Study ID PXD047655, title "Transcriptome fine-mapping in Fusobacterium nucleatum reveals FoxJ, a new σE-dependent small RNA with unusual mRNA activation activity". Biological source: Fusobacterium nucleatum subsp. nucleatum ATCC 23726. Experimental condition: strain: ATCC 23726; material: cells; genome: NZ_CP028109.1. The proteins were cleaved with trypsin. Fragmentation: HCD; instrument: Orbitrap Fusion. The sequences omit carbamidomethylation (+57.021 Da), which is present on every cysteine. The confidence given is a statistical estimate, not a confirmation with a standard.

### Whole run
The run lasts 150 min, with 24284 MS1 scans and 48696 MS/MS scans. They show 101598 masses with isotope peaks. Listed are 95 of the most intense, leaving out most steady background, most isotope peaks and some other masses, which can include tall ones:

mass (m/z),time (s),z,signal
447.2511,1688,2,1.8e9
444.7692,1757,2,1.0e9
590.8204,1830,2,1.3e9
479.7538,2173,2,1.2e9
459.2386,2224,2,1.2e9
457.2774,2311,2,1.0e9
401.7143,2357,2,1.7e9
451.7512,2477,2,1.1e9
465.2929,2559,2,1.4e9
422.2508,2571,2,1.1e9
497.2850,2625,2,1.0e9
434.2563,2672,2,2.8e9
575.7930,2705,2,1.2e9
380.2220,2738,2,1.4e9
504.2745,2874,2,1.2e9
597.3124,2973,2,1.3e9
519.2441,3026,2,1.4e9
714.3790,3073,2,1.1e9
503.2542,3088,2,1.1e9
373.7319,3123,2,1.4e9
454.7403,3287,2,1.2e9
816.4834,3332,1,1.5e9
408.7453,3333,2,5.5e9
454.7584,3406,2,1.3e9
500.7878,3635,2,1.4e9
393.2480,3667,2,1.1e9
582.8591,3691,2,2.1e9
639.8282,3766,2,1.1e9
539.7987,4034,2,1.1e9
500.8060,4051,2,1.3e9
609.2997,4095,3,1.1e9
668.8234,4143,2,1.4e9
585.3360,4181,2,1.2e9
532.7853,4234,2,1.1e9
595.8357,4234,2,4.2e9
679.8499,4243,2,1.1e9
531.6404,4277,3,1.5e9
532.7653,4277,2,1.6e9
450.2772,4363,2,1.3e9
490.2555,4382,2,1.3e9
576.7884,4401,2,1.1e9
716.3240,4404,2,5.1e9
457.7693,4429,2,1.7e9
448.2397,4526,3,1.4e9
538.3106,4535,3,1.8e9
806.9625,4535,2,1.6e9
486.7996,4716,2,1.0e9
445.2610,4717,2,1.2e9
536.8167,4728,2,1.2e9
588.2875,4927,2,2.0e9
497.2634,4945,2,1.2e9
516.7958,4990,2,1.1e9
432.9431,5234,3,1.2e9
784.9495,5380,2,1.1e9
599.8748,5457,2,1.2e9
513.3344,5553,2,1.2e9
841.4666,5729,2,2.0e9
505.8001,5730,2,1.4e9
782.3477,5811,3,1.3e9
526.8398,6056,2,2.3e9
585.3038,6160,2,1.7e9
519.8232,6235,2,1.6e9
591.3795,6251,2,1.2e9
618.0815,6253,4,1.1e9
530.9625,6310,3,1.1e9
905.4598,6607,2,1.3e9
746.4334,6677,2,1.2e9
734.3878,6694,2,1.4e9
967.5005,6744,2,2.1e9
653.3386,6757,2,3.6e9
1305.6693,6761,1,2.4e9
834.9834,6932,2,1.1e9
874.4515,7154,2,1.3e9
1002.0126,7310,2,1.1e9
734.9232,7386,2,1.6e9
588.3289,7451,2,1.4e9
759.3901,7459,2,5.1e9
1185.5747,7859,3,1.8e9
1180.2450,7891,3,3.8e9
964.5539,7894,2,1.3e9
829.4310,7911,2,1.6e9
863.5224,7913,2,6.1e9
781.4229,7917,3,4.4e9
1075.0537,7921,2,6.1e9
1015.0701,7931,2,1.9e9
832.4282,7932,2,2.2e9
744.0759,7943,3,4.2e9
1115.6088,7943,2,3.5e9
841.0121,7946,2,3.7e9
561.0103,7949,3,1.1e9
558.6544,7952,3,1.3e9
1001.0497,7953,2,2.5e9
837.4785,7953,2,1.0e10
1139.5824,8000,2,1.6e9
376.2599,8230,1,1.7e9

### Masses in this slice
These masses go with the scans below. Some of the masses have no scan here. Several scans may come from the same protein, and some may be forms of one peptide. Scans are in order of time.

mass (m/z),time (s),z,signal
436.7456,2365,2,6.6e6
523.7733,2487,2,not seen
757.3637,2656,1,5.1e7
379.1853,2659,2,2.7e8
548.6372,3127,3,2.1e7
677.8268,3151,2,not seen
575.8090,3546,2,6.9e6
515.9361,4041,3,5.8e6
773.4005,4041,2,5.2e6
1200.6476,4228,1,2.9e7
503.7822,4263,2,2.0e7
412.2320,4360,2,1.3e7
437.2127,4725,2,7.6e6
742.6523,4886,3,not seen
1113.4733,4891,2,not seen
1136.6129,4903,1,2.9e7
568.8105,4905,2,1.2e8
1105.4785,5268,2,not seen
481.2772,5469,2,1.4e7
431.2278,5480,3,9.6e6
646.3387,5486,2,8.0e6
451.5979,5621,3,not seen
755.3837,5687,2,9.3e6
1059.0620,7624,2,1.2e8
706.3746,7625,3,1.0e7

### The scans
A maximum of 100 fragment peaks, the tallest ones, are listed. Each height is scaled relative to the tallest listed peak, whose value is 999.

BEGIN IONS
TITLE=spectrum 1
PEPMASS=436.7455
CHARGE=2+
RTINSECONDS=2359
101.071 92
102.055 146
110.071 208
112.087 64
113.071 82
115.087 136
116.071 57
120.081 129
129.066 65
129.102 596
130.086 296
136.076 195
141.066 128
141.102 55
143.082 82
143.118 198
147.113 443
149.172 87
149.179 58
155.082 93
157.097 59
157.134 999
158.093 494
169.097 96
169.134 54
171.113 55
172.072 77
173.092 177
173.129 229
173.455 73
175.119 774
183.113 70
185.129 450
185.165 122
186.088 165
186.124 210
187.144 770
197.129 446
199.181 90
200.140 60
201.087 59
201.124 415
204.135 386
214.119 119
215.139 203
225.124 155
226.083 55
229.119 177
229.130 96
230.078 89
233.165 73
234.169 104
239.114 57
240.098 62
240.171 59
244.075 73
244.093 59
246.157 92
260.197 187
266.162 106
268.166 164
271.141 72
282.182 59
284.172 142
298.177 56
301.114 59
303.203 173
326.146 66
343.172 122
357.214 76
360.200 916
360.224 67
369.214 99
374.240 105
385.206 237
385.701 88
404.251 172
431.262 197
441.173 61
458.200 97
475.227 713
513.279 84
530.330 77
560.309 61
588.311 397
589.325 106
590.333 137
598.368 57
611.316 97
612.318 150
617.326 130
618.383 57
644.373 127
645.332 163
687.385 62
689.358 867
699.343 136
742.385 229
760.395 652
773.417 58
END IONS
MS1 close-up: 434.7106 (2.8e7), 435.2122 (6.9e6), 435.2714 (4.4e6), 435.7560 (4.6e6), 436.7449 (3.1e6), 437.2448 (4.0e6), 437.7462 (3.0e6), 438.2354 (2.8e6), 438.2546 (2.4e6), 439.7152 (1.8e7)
Fragment matches: 147.113 [y1]; 260.197 [y2]; 374.240 [y3]; 431.262 [y4]; 530.330 [y5]; 644.373 [y6]; 773.417 [y7]; 229.119 [b2]; 129.102 [y1-H2O]; 130.086 [y1-NH3]; 357.214 [y3-NH3]; 201.124 [a2]; 102.055 [imm. E]
Top candidate: VENVGNLK
Certainty: high, 90%

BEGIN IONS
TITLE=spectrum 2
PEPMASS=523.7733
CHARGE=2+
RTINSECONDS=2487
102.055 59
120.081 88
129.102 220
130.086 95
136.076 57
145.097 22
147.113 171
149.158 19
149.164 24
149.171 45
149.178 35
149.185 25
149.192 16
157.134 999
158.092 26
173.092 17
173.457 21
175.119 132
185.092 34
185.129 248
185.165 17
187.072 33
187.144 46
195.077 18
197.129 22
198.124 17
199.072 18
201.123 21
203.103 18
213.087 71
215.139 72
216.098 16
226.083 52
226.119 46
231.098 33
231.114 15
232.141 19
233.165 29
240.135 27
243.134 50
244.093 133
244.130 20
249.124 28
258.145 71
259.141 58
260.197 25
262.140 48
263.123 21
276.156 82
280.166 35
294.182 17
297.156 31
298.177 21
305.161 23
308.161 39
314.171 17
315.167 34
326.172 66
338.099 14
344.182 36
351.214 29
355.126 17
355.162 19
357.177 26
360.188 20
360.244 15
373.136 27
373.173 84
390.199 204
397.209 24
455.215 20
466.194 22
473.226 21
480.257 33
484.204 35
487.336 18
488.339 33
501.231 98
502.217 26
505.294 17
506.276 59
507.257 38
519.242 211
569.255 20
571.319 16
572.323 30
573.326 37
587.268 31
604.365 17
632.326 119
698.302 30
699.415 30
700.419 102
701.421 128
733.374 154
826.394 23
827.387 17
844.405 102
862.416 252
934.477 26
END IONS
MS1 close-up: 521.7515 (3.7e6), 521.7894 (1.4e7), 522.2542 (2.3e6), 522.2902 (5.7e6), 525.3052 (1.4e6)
Fragment matches: 147.113 [y1]; 276.156 [y2]; 390.199 [y3]; 519.242 [y4]; 632.326 [y5]; 733.374 [y6]; 862.416 [y7]; 185.129 [b2]; 314.171 [b3]; 129.102 [y1-H2O]; 130.086 [y1-NH3]; 258.145 [y2-H2O]; 373.173 [y3-NH3]; 501.231 [y4-H2O]; 502.217 [y4-NH3]; 844.405 [y7-H2O]; 397.209 [b4-H2O]; 157.134 [a2]; 187.144 [int TI-CO]; 197.129 [int TI-H2O]; 203.103 [int ET-CO]; 213.087 [int ET-H2O]; 215.139 [int TI]; 216.098 [int EN-CO]; 226.083 [int EN-H2O]; 231.098 [int ET]; 243.134 [int IE]; 244.093 [int EN]; 326.172 [int IET-H2O]; 344.182 [int IET]; 355.126 [int ENE-H2O]; 357.177 [int IEN]; 373.136 [int ENE]; 473.226 [int ETIE]; 102.055 [imm. E]
Top candidate: AIETIENEK
Certainty: very high, 99%

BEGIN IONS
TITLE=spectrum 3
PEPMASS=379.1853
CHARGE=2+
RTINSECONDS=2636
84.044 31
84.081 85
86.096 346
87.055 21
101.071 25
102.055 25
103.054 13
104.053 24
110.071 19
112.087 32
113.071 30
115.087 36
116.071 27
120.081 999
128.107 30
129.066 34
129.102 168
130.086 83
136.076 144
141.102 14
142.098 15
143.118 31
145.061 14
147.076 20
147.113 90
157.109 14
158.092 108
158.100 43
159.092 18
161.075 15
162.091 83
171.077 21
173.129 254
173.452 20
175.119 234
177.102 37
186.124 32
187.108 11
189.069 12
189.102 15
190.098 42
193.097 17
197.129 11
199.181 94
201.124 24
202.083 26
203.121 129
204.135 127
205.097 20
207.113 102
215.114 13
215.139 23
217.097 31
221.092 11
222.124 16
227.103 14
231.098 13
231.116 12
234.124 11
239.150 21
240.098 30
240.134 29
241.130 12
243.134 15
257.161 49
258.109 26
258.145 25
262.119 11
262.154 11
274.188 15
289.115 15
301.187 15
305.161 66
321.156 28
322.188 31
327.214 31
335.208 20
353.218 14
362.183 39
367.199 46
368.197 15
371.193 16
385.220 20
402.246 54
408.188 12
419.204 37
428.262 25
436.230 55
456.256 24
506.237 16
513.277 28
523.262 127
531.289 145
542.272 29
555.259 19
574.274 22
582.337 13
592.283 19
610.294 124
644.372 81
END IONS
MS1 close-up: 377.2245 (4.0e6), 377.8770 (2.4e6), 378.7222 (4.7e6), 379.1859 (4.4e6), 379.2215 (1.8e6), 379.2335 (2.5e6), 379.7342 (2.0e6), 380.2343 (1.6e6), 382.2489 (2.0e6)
Fragment matches: 175.119 [y1]; 322.188 [y2]; 436.230 [y4]; 523.262 [y5]; 610.294 [y6]; 157.109 [y1-H2O]; 158.092 [y1-NH3]; 305.161 [y2-NH3]; 362.183 [y3-NH3]; 419.204 [y4-NH3]; 506.237 [y5-NH3]; 592.283 [y6-H2O]; 217.097 [b2-H2O]; 207.113 [a2]; 202.083 [int SGG]; 262.119 [int GGF]; 289.115 [int SSGG]; 112.087 [imm. R-NH3]; 120.081 [imm. F]
Top candidate: FSSGGFR
Certainty: high, 90%

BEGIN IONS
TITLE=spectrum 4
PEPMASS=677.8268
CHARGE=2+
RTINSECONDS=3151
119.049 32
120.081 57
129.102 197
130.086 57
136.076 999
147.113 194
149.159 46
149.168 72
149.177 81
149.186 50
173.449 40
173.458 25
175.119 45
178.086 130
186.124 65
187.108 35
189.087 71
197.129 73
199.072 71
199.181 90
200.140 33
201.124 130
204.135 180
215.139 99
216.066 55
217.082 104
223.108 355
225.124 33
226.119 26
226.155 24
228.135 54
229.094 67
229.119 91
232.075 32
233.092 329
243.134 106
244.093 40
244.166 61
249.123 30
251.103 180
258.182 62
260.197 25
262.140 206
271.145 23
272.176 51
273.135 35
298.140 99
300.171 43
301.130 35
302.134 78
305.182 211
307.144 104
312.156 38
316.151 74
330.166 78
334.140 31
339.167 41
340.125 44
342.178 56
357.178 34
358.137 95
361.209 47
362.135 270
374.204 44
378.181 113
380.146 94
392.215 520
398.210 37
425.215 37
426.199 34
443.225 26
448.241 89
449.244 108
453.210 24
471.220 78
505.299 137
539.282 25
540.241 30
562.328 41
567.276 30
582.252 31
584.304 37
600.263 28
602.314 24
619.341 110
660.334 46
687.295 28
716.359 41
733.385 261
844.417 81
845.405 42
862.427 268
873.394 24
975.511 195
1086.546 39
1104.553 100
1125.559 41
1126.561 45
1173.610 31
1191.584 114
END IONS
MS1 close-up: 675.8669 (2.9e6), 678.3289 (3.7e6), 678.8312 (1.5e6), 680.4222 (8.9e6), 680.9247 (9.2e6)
Fragment matches: 147.113 [y1]; 204.135 [y2]; 305.182 [y3]; 392.215 [y4]; 505.299 [y5]; 619.341 [y6]; 733.385 [y7]; 862.427 [y8]; 975.511 [y9]; 1104.553 [y10]; 1191.584 [y11]; 251.103 [b2]; 380.146 [b3]; 129.102 [y1-H2O]; 130.086 [y1-NH3]; 186.124 [y2-H2O]; 187.108 [y2-NH3]; 374.204 [y4-H2O]; 602.314 [y6-NH3]; 716.359 [y7-NH3]; 844.417 [y8-H2O]; 845.405 [y8-NH3]; 1086.546 [y10-H2O]; 233.092 [b2-H2O]; 362.135 [b3-H2O]; 223.108 [a2]; 189.087 [int ST]; 199.072 [int SE-H2O]; 200.140 [int NI-CO]; 201.124 [int IS]; 215.139 [int EL-CO]; 217.082 [int SE]; 225.124 [int EL-H2O]; 228.135 [int NI]; 229.094 [int NN]; 243.134 [int EL]; 244.093 [int EN]; 312.156 [int SEL-H2O]; 330.166 [int SEL]; 339.167 [int LEN-H2O]; 340.125 [int ENN-H2O]; 342.178 [int NNI]; 357.178 [int LEN]; 358.137 [int ENN]; 471.220 [int LENN]; 136.076 [imm. Y]
Top candidate: YSELENNISTGK
Certainty: very high, 99%

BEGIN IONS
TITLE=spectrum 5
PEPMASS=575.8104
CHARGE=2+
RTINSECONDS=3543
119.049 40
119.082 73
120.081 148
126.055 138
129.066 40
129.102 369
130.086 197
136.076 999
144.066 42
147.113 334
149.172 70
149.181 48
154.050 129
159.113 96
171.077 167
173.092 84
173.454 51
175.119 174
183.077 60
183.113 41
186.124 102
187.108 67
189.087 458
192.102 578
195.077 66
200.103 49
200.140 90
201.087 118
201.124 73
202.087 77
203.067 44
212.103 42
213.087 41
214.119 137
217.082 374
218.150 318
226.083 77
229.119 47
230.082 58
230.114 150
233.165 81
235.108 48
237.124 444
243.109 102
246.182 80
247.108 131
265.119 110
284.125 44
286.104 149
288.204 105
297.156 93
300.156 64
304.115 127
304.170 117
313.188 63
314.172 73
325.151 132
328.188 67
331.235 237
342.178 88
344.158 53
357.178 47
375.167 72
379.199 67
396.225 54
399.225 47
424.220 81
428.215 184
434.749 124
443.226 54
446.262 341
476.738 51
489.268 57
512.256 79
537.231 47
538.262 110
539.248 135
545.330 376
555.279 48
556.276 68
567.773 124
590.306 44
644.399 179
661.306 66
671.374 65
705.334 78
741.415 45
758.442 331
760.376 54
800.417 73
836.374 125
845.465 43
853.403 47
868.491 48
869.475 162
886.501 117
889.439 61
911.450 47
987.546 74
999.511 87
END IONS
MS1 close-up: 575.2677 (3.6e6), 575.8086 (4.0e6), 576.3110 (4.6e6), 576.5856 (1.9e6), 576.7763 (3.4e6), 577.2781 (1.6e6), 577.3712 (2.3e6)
Fragment matches: 147.113 [y1]; 218.150 [y2]; 331.235 [y3]; 446.262 [y4]; 545.330 [y5]; 644.399 [y6]; 758.442 [y7]; 886.501 [y8]; 987.546 [y9]; 265.119 [b2]; 129.102 [y1-H2O]; 130.086 [y1-NH3]; 200.140 [y2-H2O]; 201.124 [y2-NH3]; 741.415 [y7-NH3]; 868.491 [y8-H2O]; 869.475 [y8-NH3]; 434.749 [y8-H2O^2]; 247.108 [b2-H2O]; 375.167 [b3-H2O]; 237.124 [a2]; 300.156 [int DIA]; 313.188 [int NVV]; 314.172 [int VVD]; 328.188 [int VDI]; 342.178 [int QNV]; 344.158 [int TQN]; 399.225 [int VDIA]; 428.215 [int NVVD]; 443.226 [int TQNV]; 136.076 [imm. Y]
Top candidate: YTQNVVDIAK
Certainty: very high, 99%

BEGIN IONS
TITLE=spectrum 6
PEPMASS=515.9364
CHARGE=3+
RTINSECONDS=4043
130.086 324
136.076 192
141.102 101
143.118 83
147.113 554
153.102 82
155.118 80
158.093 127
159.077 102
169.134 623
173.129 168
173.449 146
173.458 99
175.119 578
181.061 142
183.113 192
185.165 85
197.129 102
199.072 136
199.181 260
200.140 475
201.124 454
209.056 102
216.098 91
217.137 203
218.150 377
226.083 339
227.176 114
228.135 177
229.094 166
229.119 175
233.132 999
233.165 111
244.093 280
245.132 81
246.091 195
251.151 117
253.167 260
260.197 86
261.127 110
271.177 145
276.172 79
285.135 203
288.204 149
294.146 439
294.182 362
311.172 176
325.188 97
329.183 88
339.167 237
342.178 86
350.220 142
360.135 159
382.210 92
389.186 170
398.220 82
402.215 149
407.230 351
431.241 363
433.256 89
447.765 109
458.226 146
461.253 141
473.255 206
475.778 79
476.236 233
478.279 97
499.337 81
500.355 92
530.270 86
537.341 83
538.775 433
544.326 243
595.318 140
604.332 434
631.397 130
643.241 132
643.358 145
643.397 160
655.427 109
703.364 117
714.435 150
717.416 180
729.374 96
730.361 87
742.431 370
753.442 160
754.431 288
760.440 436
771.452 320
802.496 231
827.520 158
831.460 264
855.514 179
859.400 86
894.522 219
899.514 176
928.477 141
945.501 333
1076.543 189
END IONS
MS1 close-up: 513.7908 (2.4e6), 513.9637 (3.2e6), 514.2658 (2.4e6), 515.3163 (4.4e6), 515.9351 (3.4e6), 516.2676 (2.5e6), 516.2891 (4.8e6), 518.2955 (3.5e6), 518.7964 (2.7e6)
Fragment matches: 147.113 [y1]; 218.150 [y2]; 476.236 [y4]; 604.332 [y5]; 717.416 [y6]; 831.460 [y7]; 945.501 [y8]; 473.255 [y8^2]; 1076.543 [y9]; 538.775 [y9^2]; 595.318 [y10^2]; 244.093 [b2]; 130.086 [y1-NH3]; 200.140 [y2-H2O]; 201.124 [y2-NH3]; 458.226 [y4-H2O]; 407.230 [y7-H2O^2]; 928.477 [y8-NH3]; 226.083 [b2-H2O]; 339.167 [b3-H2O]; 216.098 [a2]; 329.183 [a3]; 342.178 [int NNI]; 360.135 [int MNN]
Top candidate: ENLIMNNIKEEAK
Certainty: very high, 99%
Likely co-fragmented peptide: M[+15.9949]IQVLHFK [z=2] - 261.127 [b2]; 294.182 [y2]; 389.186 [b3]; 431.241 [y3]; 544.326 [y4]; 643.397 [y5]; 771.452 [y6]

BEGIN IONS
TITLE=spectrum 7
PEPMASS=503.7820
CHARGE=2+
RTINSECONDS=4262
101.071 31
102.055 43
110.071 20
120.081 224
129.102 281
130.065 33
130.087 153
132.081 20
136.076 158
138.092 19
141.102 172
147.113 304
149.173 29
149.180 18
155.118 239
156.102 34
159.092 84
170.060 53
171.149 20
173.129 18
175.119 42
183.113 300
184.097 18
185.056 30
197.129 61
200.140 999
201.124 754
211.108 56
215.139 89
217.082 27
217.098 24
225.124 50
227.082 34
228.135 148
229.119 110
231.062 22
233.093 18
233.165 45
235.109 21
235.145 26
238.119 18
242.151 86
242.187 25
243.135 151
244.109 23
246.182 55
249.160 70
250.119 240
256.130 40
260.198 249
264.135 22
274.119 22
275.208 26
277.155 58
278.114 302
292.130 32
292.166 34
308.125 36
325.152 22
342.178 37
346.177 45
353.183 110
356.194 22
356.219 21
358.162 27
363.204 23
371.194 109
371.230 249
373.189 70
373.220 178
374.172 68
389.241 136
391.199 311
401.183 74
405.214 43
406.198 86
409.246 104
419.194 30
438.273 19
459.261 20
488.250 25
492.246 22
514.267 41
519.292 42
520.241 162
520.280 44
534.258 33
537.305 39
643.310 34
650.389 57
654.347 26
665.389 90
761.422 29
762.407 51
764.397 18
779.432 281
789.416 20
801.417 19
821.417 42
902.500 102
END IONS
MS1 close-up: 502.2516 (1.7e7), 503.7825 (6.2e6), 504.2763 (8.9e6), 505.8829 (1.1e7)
Fragment matches: 147.113 [y1]; 260.198 [y2]; 389.241 [y3]; 665.389 [y5]; 779.432 [y6]; 228.135 [b2]; 342.178 [b3]; 129.102 [y1-H2O]; 130.087 [y1-NH3]; 242.187 [y2-H2O]; 371.230 [y3-H2O]; 761.422 [y6-H2O]; 762.407 [y6-NH3]; 211.108 [b2-NH3]; 325.152 [b3-NH3]; 200.140 [a2]; 356.219 [int IEI]; 391.199 [int INY]; 406.198 [int YIE]; 520.241 [int NYIE]; 102.055 [imm. E]; 136.076 [imm. Y]
Top candidate: NINYIEIK
Certainty: very high, 98%
Likely co-fragmented peptide: WGYIDPTR [z=2] - 175.119 [y1]; 244.109 [b2]; 373.220 [y3]; 488.250 [y4]; 764.397 [y6]; 821.417 [y7]

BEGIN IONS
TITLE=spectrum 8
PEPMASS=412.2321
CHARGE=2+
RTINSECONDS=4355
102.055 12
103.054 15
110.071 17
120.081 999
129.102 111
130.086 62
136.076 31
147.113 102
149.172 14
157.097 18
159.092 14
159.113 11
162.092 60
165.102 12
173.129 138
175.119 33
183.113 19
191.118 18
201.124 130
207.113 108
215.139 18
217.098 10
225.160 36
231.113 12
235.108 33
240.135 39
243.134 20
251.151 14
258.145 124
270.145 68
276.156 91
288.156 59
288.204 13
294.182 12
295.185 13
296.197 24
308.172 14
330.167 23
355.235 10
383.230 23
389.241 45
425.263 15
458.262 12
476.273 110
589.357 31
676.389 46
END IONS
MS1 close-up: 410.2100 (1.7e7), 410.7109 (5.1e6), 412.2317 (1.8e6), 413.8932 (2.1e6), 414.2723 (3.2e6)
Fragment matches: 147.113 [y1]; 276.156 [y2]; 389.241 [y3]; 476.273 [y4]; 589.357 [y5]; 295.185 [y5^2]; 676.389 [y6]; 235.108 [b2]; 129.102 [y1-H2O]; 130.086 [y1-NH3]; 258.145 [y2-H2O]; 458.262 [y4-H2O]; 217.098 [b2-H2O]; 207.113 [a2]; 173.129 [int SI-CO]; 183.113 [int SI-H2O]; 201.124 [int SI]; 215.139 [int LE-CO]; 243.134 [int LE]; 270.145 [int SIS-H2O]; 288.156 [int SIS]; 330.167 [int SLE]; 102.055 [imm. E]; 120.081 [imm. F]
Top candidate: FSISLEK
Certainty: very high, 99%

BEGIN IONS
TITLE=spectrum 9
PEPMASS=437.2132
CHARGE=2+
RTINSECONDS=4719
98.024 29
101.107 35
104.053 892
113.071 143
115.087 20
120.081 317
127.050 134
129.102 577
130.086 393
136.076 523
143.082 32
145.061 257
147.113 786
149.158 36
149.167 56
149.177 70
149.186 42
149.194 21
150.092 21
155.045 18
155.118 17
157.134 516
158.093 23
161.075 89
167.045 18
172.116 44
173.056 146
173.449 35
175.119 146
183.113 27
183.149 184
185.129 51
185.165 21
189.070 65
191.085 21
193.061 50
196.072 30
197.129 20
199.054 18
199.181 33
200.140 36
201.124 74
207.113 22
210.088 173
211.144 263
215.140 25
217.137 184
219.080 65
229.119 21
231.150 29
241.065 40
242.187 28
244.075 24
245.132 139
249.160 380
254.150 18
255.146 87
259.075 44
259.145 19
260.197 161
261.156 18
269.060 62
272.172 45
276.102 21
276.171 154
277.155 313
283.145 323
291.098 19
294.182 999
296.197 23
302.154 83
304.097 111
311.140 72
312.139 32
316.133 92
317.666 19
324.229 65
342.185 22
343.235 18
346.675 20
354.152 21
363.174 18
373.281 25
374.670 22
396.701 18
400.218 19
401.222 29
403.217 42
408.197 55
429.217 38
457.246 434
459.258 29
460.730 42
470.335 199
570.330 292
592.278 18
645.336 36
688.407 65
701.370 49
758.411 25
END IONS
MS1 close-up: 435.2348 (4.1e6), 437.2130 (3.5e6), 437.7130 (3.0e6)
Fragment matches: 147.113 [y1]; 294.182 [y2]; 457.246 [y3]; 570.330 [y4]; 701.370 [y5]; 173.056 [b2]; 304.097 [b3]; 129.102 [y1-H2O]; 130.086 [y1-NH3]; 276.171 [y2-H2O]; 277.155 [y2-NH3]; 155.045 [b2-H2O]; 145.061 [a2]; 276.102 [a3]; 161.075 [int GM-CO]; 189.070 [int GM]; 217.137 [int ML-CO]; 245.132 [int ML]; 283.145 [int YF-CO]; 302.154 [int GML]; 311.140 [int YF]; 408.197 [int MLY]; 101.107 [imm. K]; 104.053 [imm. M]; 120.081 [imm. F]; 136.076 [imm. Y]
Top candidate: DGMLYFK
Certainty: very high, 98%

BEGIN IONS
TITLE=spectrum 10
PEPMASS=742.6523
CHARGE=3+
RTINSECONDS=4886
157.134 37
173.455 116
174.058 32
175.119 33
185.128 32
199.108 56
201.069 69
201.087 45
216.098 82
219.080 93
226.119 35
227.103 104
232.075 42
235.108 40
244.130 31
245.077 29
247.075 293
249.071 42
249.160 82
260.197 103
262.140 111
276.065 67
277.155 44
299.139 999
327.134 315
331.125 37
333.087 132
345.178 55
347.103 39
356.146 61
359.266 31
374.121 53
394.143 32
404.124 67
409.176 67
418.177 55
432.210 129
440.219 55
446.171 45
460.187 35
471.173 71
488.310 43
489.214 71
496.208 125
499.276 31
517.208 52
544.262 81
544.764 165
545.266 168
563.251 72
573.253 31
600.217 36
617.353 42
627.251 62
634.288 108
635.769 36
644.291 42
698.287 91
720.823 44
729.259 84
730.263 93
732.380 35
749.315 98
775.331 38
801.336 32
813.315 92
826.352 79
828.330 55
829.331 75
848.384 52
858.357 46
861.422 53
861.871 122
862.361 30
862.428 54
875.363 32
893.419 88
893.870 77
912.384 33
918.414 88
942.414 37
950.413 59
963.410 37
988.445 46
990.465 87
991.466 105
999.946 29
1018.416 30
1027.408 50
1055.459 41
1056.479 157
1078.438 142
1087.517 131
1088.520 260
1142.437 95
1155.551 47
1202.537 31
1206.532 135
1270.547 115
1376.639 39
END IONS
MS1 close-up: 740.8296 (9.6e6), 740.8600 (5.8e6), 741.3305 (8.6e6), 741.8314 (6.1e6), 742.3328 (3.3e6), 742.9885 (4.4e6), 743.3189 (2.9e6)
Fragment matches: 262.140 [y2]; 409.176 [y3]; 496.208 [y4]; 627.251 [y5]; 698.287 [y6]; 813.315 [y7]; 912.384 [y8]; 1027.408 [y9]; 1142.437 [y10]; 635.769 [y11^2]; 720.823 [y13^2]; 858.357 [y15^2]; 893.870 [y16^2]; 950.413 [y17^2]; 327.134 [b2]; 440.219 [b3]; 244.130 [y2-H2O]; 345.178 [y3-CH4SO]; 432.210 [y4-CH4SO]; 563.251 [y5-CH4SO]; 634.288 [y6-CH4SO]; 749.315 [y7-CH4SO]; 848.384 [y8-CH4SO]; 963.410 [y9-CH4SO]; 1078.438 [y10-CH4SO]; 1206.532 [y11-CH4SO]; 1376.639 [y13-CH4SO]; 826.352 [y15-CH4SO^2]; 861.871 [y16-CH4SO^2]; 918.414 [y17-CH4SO^2]; 299.139 [a2]; 333.087 [int CDG]; 347.103 [int ACD]; 404.124 [int ACDG]; 446.171 [int CDGI]; 460.187 [int LACD]
Top candidate: YYLACDGIKDDVDAMSM[+15.9949]DK
Certainty: very high, 99%
Likely co-fragmented peptide: NTDVYSFSYAYR [z=2] - 175.119 [y1]; 216.098 [b2]; 331.125 [b3]; 893.419 [y7]; 1056.479 [y8]; 1155.551 [y9]

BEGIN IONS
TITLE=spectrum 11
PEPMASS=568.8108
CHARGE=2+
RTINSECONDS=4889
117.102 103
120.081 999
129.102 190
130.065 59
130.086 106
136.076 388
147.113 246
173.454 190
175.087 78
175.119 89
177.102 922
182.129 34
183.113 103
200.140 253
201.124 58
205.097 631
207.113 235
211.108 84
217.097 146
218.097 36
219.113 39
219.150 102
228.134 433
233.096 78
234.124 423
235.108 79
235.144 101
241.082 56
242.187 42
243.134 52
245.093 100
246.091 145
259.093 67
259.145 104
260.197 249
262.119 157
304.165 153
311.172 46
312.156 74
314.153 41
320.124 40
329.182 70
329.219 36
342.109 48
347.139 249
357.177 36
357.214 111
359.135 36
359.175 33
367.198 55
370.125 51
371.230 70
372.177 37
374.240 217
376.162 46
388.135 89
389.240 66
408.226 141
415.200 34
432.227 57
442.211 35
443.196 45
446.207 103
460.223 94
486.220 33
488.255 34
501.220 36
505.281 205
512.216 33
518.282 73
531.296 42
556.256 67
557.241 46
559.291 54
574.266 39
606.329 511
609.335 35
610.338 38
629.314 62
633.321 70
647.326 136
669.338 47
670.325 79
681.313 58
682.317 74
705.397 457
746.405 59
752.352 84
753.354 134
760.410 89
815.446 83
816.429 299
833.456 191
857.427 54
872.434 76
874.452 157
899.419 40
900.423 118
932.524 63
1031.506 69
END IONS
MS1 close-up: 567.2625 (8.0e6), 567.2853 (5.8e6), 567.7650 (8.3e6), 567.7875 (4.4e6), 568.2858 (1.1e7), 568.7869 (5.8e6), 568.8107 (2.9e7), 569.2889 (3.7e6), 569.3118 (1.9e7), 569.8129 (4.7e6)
Fragment matches: 147.113 [y1]; 260.197 [y2]; 374.240 [y3]; 505.281 [y4]; 606.329 [y5]; 705.397 [y6]; 833.456 [y7]; 932.524 [y8]; 205.097 [b2]; 304.165 [b3]; 432.227 [b4]; 531.296 [b5]; 129.102 [y1-H2O]; 130.086 [y1-NH3]; 242.187 [y2-H2O]; 357.214 [y3-NH3]; 488.255 [y4-NH3]; 815.446 [y7-H2O]; 816.429 [y7-NH3]; 408.226 [y7-H2O^2]; 415.200 [b4-NH3]; 177.102 [a2]; 183.113 [int VT-H2O]; 200.140 [int VQ-CO]; 201.124 [int VT]; 218.097 [int MN-CO]; 228.134 [int VQ]; 233.096 [int TM]; 246.091 [int MN]; 311.172 [int QVT-H2O]; 329.182 [int QVT]; 347.139 [int TMN]; 359.175 [int MNI]; 446.207 [int VTMN]; 460.223 [int QVTM]; 120.081 [imm. F]
Top candidate: GFVQVTMNIK
Certainty: very high, 99%
Likely co-fragmented peptide: NFNIEEELK [z=2] - 262.119 [b2]; 376.162 [b3]; 389.240 [y3]; 518.282 [y4]; 647.326 [y5]; 760.410 [y6]; 874.452 [y7]

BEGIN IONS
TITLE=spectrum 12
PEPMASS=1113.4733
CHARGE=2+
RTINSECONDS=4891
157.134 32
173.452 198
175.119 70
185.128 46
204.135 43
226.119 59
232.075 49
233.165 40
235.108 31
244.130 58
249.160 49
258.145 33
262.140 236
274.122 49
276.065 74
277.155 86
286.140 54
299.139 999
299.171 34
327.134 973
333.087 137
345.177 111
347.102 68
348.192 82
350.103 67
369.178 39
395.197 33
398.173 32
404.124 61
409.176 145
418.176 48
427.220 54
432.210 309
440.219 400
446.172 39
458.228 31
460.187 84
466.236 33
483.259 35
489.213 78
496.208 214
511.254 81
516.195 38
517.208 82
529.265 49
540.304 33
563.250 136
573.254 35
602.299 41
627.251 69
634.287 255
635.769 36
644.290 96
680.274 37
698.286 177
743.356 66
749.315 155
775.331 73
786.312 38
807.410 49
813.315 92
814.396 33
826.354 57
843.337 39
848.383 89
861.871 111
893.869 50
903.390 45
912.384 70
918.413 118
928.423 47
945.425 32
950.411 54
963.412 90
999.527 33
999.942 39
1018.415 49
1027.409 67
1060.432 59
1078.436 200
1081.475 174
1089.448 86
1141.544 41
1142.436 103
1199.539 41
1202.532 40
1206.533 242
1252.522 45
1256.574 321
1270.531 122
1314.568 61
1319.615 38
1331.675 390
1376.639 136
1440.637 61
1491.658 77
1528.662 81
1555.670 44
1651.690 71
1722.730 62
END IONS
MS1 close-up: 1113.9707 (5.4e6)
Same neutral mass as scan 10, at another charge and at about the same time. Shared peaks include scan 10's y6, y7, y8, y9, y10, y11^2, y16^2 and y17^2.
Fragment matches: 262.140 [y2]; 409.176 [y3]; 496.208 [y4]; 627.251 [y5]; 698.286 [y6]; 813.315 [y7]; 912.384 [y8]; 1027.409 [y9]; 1142.436 [y10]; 1270.531 [y11]; 635.769 [y11^2]; 1440.637 [y13]; 1555.670 [y14]; 893.869 [y16^2]; 950.411 [y17^2]; 327.134 [b2]; 440.219 [b3]; 511.254 [b4]; 786.312 [b6]; 843.337 [b7]; 1199.539 [b10]; 1314.568 [b11]; 1528.662 [b13]; 244.130 [y2-H2O]; 345.177 [y3-CH4SO]; 432.210 [y4-CH4SO]; 563.250 [y5-CH4SO]; 634.287 [y6-CH4SO]; 680.274 [y6-H2O]; 749.315 [y7-CH4SO]; 848.383 [y8-CH4SO]; 963.412 [y9-CH4SO]; 1078.436 [y10-CH4SO]; 1206.533 [y11-CH4SO]; 1252.522 [y11-H2O]; 1319.615 [y12-CH4SO]; 1376.639 [y13-CH4SO]; 1491.658 [y14-CH4SO]; 1651.690 [y15-CH4SO]; 1722.730 [y16-CH4SO]; 861.871 [y16-CH4SO^2]; 918.413 [y17-CH4SO^2]; 299.139 [a2]; 483.259 [a4]; 1081.475 [p-CH4SO^2]; 157.134 [int LA-CO]; 185.128 [int LA]; 232.075 [int AC]; 249.160 [int YL-CO]; 276.065 [int CD]; 277.155 [int YL]; 286.140 [int DGI]; 333.087 [int CDG]; 347.102 [int ACD]; 348.192 [int YLA]; 350.103 [int SM[+15.9949]D]; 404.124 [int ACDG]; 446.172 [int CDGI]; 458.228 [int KDDV]; 460.187 [int LACD]
Top candidate: YYLACDGIKDDVDAMSM[+15.9949]DK
Certainty: very high, 99%

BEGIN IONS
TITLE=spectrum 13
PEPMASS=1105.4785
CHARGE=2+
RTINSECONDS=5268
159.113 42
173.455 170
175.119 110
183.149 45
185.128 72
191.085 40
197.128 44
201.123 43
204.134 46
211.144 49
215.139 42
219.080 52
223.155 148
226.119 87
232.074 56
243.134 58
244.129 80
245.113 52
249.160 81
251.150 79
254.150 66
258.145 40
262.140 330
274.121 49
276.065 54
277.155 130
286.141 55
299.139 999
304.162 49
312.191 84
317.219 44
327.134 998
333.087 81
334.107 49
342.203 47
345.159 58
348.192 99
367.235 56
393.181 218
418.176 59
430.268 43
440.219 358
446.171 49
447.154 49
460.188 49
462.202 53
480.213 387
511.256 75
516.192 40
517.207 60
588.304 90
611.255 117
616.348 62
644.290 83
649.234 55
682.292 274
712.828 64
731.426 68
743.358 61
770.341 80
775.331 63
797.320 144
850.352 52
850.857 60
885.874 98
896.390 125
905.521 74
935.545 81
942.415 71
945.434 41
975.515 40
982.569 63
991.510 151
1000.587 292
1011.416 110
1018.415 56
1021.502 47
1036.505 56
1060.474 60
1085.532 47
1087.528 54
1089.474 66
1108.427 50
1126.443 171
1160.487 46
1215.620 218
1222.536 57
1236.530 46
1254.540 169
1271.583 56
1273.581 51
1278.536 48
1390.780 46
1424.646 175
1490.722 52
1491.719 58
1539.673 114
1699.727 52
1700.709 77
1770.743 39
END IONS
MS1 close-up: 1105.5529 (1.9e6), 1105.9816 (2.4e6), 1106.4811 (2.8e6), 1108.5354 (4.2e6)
Compared with scan 12, the neutral mass is about 15.99 Da lighter. Recurring here: scan 12's b2, b3, b4 and y2. Shifted by that mass: that scan's y3 to 393.181, y4 to 480.213, y5 to 611.255, y6 to 682.292, y7 to 797.320.
Fragment matches: 262.140 [y2]; 393.181 [y3]; 480.213 [y4]; 611.255 [y5]; 682.292 [y6]; 797.320 [y7]; 896.390 [y8]; 1011.416 [y9]; 1126.443 [y10]; 1254.540 [y11]; 1424.646 [y13]; 712.828 [y13^2]; 1539.673 [y14]; 770.341 [y14^2]; 850.352 [y15^2]; 1770.743 [y16]; 885.874 [y16^2]; 942.415 [y17^2]; 327.134 [b2]; 440.219 [b3]; 511.256 [b4]; 244.129 [y2-H2O]; 245.113 [y2-NH3]; 462.202 [y4-H2O]; 1108.427 [y10-H2O]; 1236.530 [y11-H2O]; 299.139 [a2]; 185.128 [int LA]; 191.085 [int MS-CO]; 219.080 [int MS]; 232.074 [int AC]; 249.160 [int YL-CO]; 276.065 [int CD]; 277.155 [int YL]; 286.141 [int DGI]; 333.087 [int CDG]; 334.107 [int SMD]; 345.159 [int LAC]; 348.192 [int YLA]; 446.171 [int CDGI]; 460.188 [int LACD]; 850.857 [y15^2 iso1]
Top candidate: YYLACDGIKDDVDAMSMDK
Certainty: very high, 99%

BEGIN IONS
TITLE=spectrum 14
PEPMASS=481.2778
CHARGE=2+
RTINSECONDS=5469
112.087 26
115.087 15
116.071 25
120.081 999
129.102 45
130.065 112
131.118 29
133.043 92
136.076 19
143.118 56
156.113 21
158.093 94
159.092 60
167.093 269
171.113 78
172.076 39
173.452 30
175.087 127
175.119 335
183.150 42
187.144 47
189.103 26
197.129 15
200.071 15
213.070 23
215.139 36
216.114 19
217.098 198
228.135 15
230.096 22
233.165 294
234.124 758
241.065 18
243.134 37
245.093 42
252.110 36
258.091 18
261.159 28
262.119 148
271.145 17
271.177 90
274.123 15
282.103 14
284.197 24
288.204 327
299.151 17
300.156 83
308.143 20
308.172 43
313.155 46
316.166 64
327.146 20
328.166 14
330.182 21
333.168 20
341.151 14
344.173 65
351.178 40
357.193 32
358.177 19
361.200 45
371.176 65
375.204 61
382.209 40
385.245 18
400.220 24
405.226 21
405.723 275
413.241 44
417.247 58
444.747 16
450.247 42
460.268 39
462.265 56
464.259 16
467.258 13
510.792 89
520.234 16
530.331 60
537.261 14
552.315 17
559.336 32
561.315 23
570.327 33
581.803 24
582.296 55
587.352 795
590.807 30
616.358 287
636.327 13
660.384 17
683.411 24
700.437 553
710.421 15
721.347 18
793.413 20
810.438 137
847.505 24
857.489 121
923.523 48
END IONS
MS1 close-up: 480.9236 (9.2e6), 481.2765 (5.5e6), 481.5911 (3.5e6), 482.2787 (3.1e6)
Fragment matches: 175.119 [y1]; 288.204 [y2]; 417.247 [y3]; 530.331 [y4]; 587.352 [y5]; 700.437 [y6]; 847.505 [y7]; 262.119 [b2]; 375.204 [b3]; 158.093 [y1-NH3]; 271.177 [y2-NH3]; 400.220 [y3-NH3]; 570.327 [y5-NH3]; 683.411 [y6-NH3]; 245.093 [b2-NH3]; 357.193 [b3-H2O]; 358.177 [b3-NH3]; 234.124 [a2]; 143.118 [int IG-CO]; 171.113 [int IG]; 215.139 [int LE-CO]; 233.165 [int FI-CO]; 243.134 [int LE]; 261.159 [int FI]; 284.197 [int IGL]; 300.156 [int GLE]; 413.241 [int IGLE]; 112.087 [imm. R-NH3]; 120.081 [imm. F]
Top candidate: NFIGLELR
Certainty: very high, 99%

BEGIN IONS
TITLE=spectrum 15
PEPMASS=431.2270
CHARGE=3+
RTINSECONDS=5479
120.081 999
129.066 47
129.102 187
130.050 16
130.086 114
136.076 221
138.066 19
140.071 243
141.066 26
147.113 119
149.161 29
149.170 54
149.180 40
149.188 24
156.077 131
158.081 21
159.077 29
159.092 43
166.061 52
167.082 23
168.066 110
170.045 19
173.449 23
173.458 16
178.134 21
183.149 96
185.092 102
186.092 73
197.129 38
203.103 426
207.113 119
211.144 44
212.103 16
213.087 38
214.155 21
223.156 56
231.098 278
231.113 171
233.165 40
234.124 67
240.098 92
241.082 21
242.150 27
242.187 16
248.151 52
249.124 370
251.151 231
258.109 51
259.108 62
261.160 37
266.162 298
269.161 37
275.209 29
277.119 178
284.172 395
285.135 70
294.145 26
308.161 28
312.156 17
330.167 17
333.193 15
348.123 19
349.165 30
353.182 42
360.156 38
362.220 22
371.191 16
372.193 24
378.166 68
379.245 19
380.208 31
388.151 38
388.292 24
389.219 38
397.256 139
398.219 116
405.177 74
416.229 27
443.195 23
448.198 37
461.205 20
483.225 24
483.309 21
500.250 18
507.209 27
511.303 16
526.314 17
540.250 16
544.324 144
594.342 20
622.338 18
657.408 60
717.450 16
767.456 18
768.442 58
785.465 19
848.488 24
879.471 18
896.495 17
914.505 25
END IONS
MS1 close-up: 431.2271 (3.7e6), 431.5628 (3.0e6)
Fragment matches: 147.113 [y1]; 284.172 [y2]; 397.256 [y3]; 544.324 [y4]; 657.408 [y5]; 785.465 [y6]; 914.505 [y7]; 231.098 [b2]; 378.166 [b3]; 507.209 [b4]; 129.102 [y1-H2O]; 130.086 [y1-NH3]; 266.162 [y2-H2O]; 379.245 [y3-H2O]; 526.314 [y4-H2O]; 768.442 [y6-NH3]; 896.495 [y7-H2O]; 213.087 [b2-H2O]; 360.156 [b3-H2O]; 203.103 [a2]; 353.182 [int EQL-H2O]; 371.191 [int EQL]; 389.219 [int QLF]; 398.219 [int FLH]; 405.177 [int FEQ]; 511.303 [int LFLH]; 120.081 [imm. F]
Top candidate: TEFEQLFLHK
Certainty: very high, 99%

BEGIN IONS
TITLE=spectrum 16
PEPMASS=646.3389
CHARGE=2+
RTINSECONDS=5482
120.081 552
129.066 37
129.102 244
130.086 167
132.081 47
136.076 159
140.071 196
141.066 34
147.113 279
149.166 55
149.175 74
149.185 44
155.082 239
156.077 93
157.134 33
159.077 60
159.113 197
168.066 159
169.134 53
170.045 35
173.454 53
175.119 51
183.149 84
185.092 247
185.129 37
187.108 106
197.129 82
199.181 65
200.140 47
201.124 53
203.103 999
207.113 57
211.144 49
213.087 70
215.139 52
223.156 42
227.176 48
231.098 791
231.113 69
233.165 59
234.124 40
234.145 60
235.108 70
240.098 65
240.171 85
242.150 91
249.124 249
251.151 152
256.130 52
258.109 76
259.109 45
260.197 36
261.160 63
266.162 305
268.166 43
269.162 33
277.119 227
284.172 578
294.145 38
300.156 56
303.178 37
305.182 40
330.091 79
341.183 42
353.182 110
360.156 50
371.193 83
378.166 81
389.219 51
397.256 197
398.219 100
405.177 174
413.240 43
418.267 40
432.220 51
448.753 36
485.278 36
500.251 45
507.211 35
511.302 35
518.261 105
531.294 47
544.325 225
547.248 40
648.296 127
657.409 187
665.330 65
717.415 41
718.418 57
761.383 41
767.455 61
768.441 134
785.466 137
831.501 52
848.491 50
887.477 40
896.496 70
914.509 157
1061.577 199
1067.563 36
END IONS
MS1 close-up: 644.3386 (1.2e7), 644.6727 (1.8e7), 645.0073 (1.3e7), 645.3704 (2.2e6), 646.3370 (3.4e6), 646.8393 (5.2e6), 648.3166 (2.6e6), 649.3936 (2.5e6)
Same neutral mass as scan 15, in a different charge state and at about the same time. Recurring here: that scan's b4, y1, y2, y3, y4, y5, y6 and y7.
Fragment matches: 147.113 [y1]; 284.172 [y2]; 397.256 [y3]; 544.325 [y4]; 657.409 [y5]; 785.466 [y6]; 914.509 [y7]; 1061.577 [y8]; 531.294 [y8^2]; 231.098 [b2]; 378.166 [b3]; 507.211 [b4]; 129.102 [y1-H2O]; 130.086 [y1-NH3]; 266.162 [y2-H2O]; 768.441 [y6-NH3]; 896.496 [y7-H2O]; 448.753 [y7-H2O^2]; 213.087 [b2-H2O]; 360.156 [b3-H2O]; 203.103 [a2]; 223.156 [int LH-CO]; 233.165 [int LF-CO]; 240.098 [int EQ-H2O]; 242.150 [int QL]; 249.124 [int EF-CO]; 251.151 [int LH]; 258.109 [int EQ]; 259.109 [int EF-H2O]; 261.160 [int LF]; 277.119 [int EF]; 353.182 [int EQL-H2O]; 371.193 [int EQL]; 389.219 [int QLF]; 398.219 [int FLH]; 405.177 [int FEQ]; 511.302 [int LFLH]; 518.261 [int FEQL]; 120.081 [imm. F]
Top candidate: TEFEQLFLHK
Certainty: very high, 99%

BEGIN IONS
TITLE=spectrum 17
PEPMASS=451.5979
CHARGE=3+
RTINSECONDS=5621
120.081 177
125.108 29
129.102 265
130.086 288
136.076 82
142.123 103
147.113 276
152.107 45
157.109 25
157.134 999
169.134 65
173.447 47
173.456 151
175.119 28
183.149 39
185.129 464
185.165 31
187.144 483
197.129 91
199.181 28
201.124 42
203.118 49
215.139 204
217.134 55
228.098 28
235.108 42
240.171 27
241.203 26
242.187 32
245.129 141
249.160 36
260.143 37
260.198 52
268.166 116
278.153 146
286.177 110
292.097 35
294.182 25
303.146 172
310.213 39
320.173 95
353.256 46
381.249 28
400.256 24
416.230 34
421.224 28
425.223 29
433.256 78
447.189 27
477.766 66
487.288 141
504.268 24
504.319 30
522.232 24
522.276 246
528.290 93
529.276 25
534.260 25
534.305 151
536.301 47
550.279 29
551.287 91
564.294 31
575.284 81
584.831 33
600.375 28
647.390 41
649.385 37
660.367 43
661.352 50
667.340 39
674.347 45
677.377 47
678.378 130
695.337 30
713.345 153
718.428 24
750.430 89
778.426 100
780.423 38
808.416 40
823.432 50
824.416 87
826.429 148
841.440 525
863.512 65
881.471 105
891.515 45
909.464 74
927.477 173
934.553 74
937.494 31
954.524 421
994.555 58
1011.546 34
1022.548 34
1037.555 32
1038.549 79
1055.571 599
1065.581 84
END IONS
Fragment matches: 147.113 [y1]; 278.153 [y2]; 425.223 [y3]; 522.276 [y4]; 678.378 [y5]; 841.440 [y6]; 421.224 [y6^2]; 954.524 [y7]; 477.766 [y7^2]; 1055.571 [y8]; 528.290 [y8^2]; 584.831 [y9^2]; 185.129 [b2]; 129.102 [y1-H2O]; 130.086 [y1-NH3]; 260.143 [y2-H2O]; 504.268 [y4-H2O]; 661.352 [y5-NH3]; 824.416 [y6-NH3]; 937.494 [y7-NH3]; 1037.555 [y8-H2O]; 1038.549 [y8-NH3]; 381.249 [b4-H2O]; 157.134 [a2]; 187.144 [int LT-CO]; 197.129 [int LT-H2O]; 215.139 [int LT]; 217.134 [int PF-CO]; 245.129 [int PF]; 268.166 [int ALT-H2O]; 286.177 [int ALT]; 320.173 [int YR]; 433.256 [int LYR]; 534.305 [int TLYR]; 564.294 [int YRPF]; 120.081 [imm. F]; 136.076 [imm. Y]
Top candidate: IALTLYRPFMK
Certainty: very high, 99%

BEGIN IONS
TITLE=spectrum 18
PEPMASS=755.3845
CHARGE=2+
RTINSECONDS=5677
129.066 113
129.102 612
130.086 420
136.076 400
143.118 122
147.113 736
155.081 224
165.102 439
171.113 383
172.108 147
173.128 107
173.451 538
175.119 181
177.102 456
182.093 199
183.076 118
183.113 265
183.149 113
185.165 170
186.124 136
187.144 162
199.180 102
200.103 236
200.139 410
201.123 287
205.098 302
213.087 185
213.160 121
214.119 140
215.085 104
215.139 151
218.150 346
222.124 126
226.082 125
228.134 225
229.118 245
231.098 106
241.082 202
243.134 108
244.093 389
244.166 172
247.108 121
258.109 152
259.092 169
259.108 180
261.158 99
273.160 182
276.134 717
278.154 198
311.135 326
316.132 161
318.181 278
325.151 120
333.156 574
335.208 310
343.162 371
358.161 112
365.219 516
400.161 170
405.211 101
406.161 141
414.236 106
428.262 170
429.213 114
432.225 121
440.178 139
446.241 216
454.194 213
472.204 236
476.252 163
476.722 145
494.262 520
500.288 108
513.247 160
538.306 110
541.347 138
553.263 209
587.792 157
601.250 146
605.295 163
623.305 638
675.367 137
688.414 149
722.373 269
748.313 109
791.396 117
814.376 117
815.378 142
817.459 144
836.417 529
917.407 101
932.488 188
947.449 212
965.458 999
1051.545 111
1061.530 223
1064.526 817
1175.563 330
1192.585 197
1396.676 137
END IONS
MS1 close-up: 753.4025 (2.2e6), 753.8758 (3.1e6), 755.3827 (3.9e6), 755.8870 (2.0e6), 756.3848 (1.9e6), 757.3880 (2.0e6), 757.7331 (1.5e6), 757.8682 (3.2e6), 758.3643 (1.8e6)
Fragment matches: 147.113 [y1]; 218.150 [y2]; 365.219 [y3]; 494.262 [y4]; 623.305 [y5]; 722.373 [y6]; 836.417 [y7]; 965.458 [y8]; 1064.526 [y9]; 1192.585 [y10]; 1396.676 [y12]; 171.113 [b2]; 318.181 [b3]; 446.241 [b4]; 129.102 [y1-H2O]; 130.086 [y1-NH3]; 200.139 [y2-H2O]; 201.123 [y2-NH3]; 476.252 [y4-H2O]; 605.295 [y5-H2O]; 947.449 [y8-H2O]; 1175.563 [y10-NH3]; 587.792 [y10-H2O^2]; 429.213 [b4-NH3]; 143.118 [a2]; 325.151 [int VEN-H2O]; 333.156 [int GFQ]; 343.162 [int VEN]; 358.161 [int VEE]; 406.161 [int EEF]; 432.225 [int GFQV]; 472.204 [int ENVE]
Top candidate: IGFQVENVEEFAK
Certainty: very high, 99%

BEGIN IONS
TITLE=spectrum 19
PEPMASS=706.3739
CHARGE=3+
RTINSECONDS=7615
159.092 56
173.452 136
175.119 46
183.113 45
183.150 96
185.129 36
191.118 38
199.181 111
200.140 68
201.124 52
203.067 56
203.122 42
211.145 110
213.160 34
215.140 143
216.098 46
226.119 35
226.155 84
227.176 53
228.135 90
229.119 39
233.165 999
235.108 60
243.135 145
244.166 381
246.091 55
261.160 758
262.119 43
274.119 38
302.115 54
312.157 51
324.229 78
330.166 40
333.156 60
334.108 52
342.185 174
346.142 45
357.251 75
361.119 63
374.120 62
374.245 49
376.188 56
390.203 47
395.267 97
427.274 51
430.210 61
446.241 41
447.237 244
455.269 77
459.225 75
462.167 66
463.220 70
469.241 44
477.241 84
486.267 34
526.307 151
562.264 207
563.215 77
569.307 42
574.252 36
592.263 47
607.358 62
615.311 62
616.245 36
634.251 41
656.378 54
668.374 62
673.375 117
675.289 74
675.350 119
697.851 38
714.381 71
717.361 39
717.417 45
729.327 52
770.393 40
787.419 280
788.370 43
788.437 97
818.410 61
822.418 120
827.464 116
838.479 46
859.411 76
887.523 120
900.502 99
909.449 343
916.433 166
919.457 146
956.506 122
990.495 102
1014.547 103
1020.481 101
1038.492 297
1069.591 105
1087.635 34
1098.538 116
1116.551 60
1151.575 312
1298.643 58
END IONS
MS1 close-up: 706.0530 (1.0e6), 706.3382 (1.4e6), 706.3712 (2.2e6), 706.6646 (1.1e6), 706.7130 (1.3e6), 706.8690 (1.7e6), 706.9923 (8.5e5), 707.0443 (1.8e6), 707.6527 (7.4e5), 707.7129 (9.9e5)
Fragment matches: 244.166 [y2]; 357.251 [y3]; 717.361 [y6]; 818.410 [y7]; 919.457 [y8]; 990.495 [y9]; 342.185 [b3]; 455.269 [b4]; 526.307 [b5]; 673.375 [b6]; 787.419 [b7]; 900.502 [b8]; 1014.547 [b9]; 226.155 [y2-H2O]; 770.393 [b7-NH3]; 427.274 [a4]
Top candidate: MPLIAFNINLATTNMDIPK
Certainty: very high, 99%

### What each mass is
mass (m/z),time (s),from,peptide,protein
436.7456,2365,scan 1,VENVGNLK,trmB
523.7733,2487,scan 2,AIETIENEK,trmB
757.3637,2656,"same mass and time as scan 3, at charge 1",FSSGGFR,ftcD
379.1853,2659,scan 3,FSSGGFR,ftcD
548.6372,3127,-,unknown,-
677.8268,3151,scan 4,YSELENNISTGK,trmB
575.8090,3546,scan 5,YTQNVVDIAK,trmB
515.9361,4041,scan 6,ENLIMNNIKEEAK,trmB
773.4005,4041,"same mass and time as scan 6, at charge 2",ENLIMNNIKEEAK,trmB
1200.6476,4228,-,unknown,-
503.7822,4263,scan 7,NINYIEIK,trmB
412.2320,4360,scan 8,FSISLEK,trmB
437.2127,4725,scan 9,DGMLYFK,trmB
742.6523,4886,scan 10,YYLACDGIKDDVDAMSM[+15.9949]DK,ftcD
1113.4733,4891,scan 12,YYLACDGIKDDVDAMSM[+15.9949]DK,ftcD
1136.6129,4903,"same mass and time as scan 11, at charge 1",GFVQVTMNIK,ftcD
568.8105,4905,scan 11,GFVQVTMNIK,ftcD
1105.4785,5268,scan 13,YYLACDGIKDDVDAMSMDK,ftcD
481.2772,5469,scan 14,NFIGLELR,trmB
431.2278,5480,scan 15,TEFEQLFLHK,trmB
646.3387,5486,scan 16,TEFEQLFLHK,trmB
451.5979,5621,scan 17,IALTLYRPFMK,trmB
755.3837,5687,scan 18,IGFQVENVEEFAK,trmB
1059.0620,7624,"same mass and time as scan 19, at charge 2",MPLIAFNINLATTNMDIPK,ftcD
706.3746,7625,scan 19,MPLIAFNINLATTNMDIPK,ftcD

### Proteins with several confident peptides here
- Scans 1, 2, 4, 5, 6, 7, 8, 9, 14, 15, 16, 17 and 18: 12 peptides of tRNA (guanine-N(7)-)-methyltransferase (trmB, D5RF90). These scans cover residues 8-18, 193-207, 280-291, 342-351, 358-379, 403-415, 490-497, 570-576, 617-626 and 630-637 of its 640 residues.
- Scans 3, 10, 11, 12, 13 and 19: 4 peptides of glutamate formimidoyltransferase (ftcD, D5RBK0). These scans cover residues 180-198, 206-212, 225-234 and 279-297 of its 321 residues.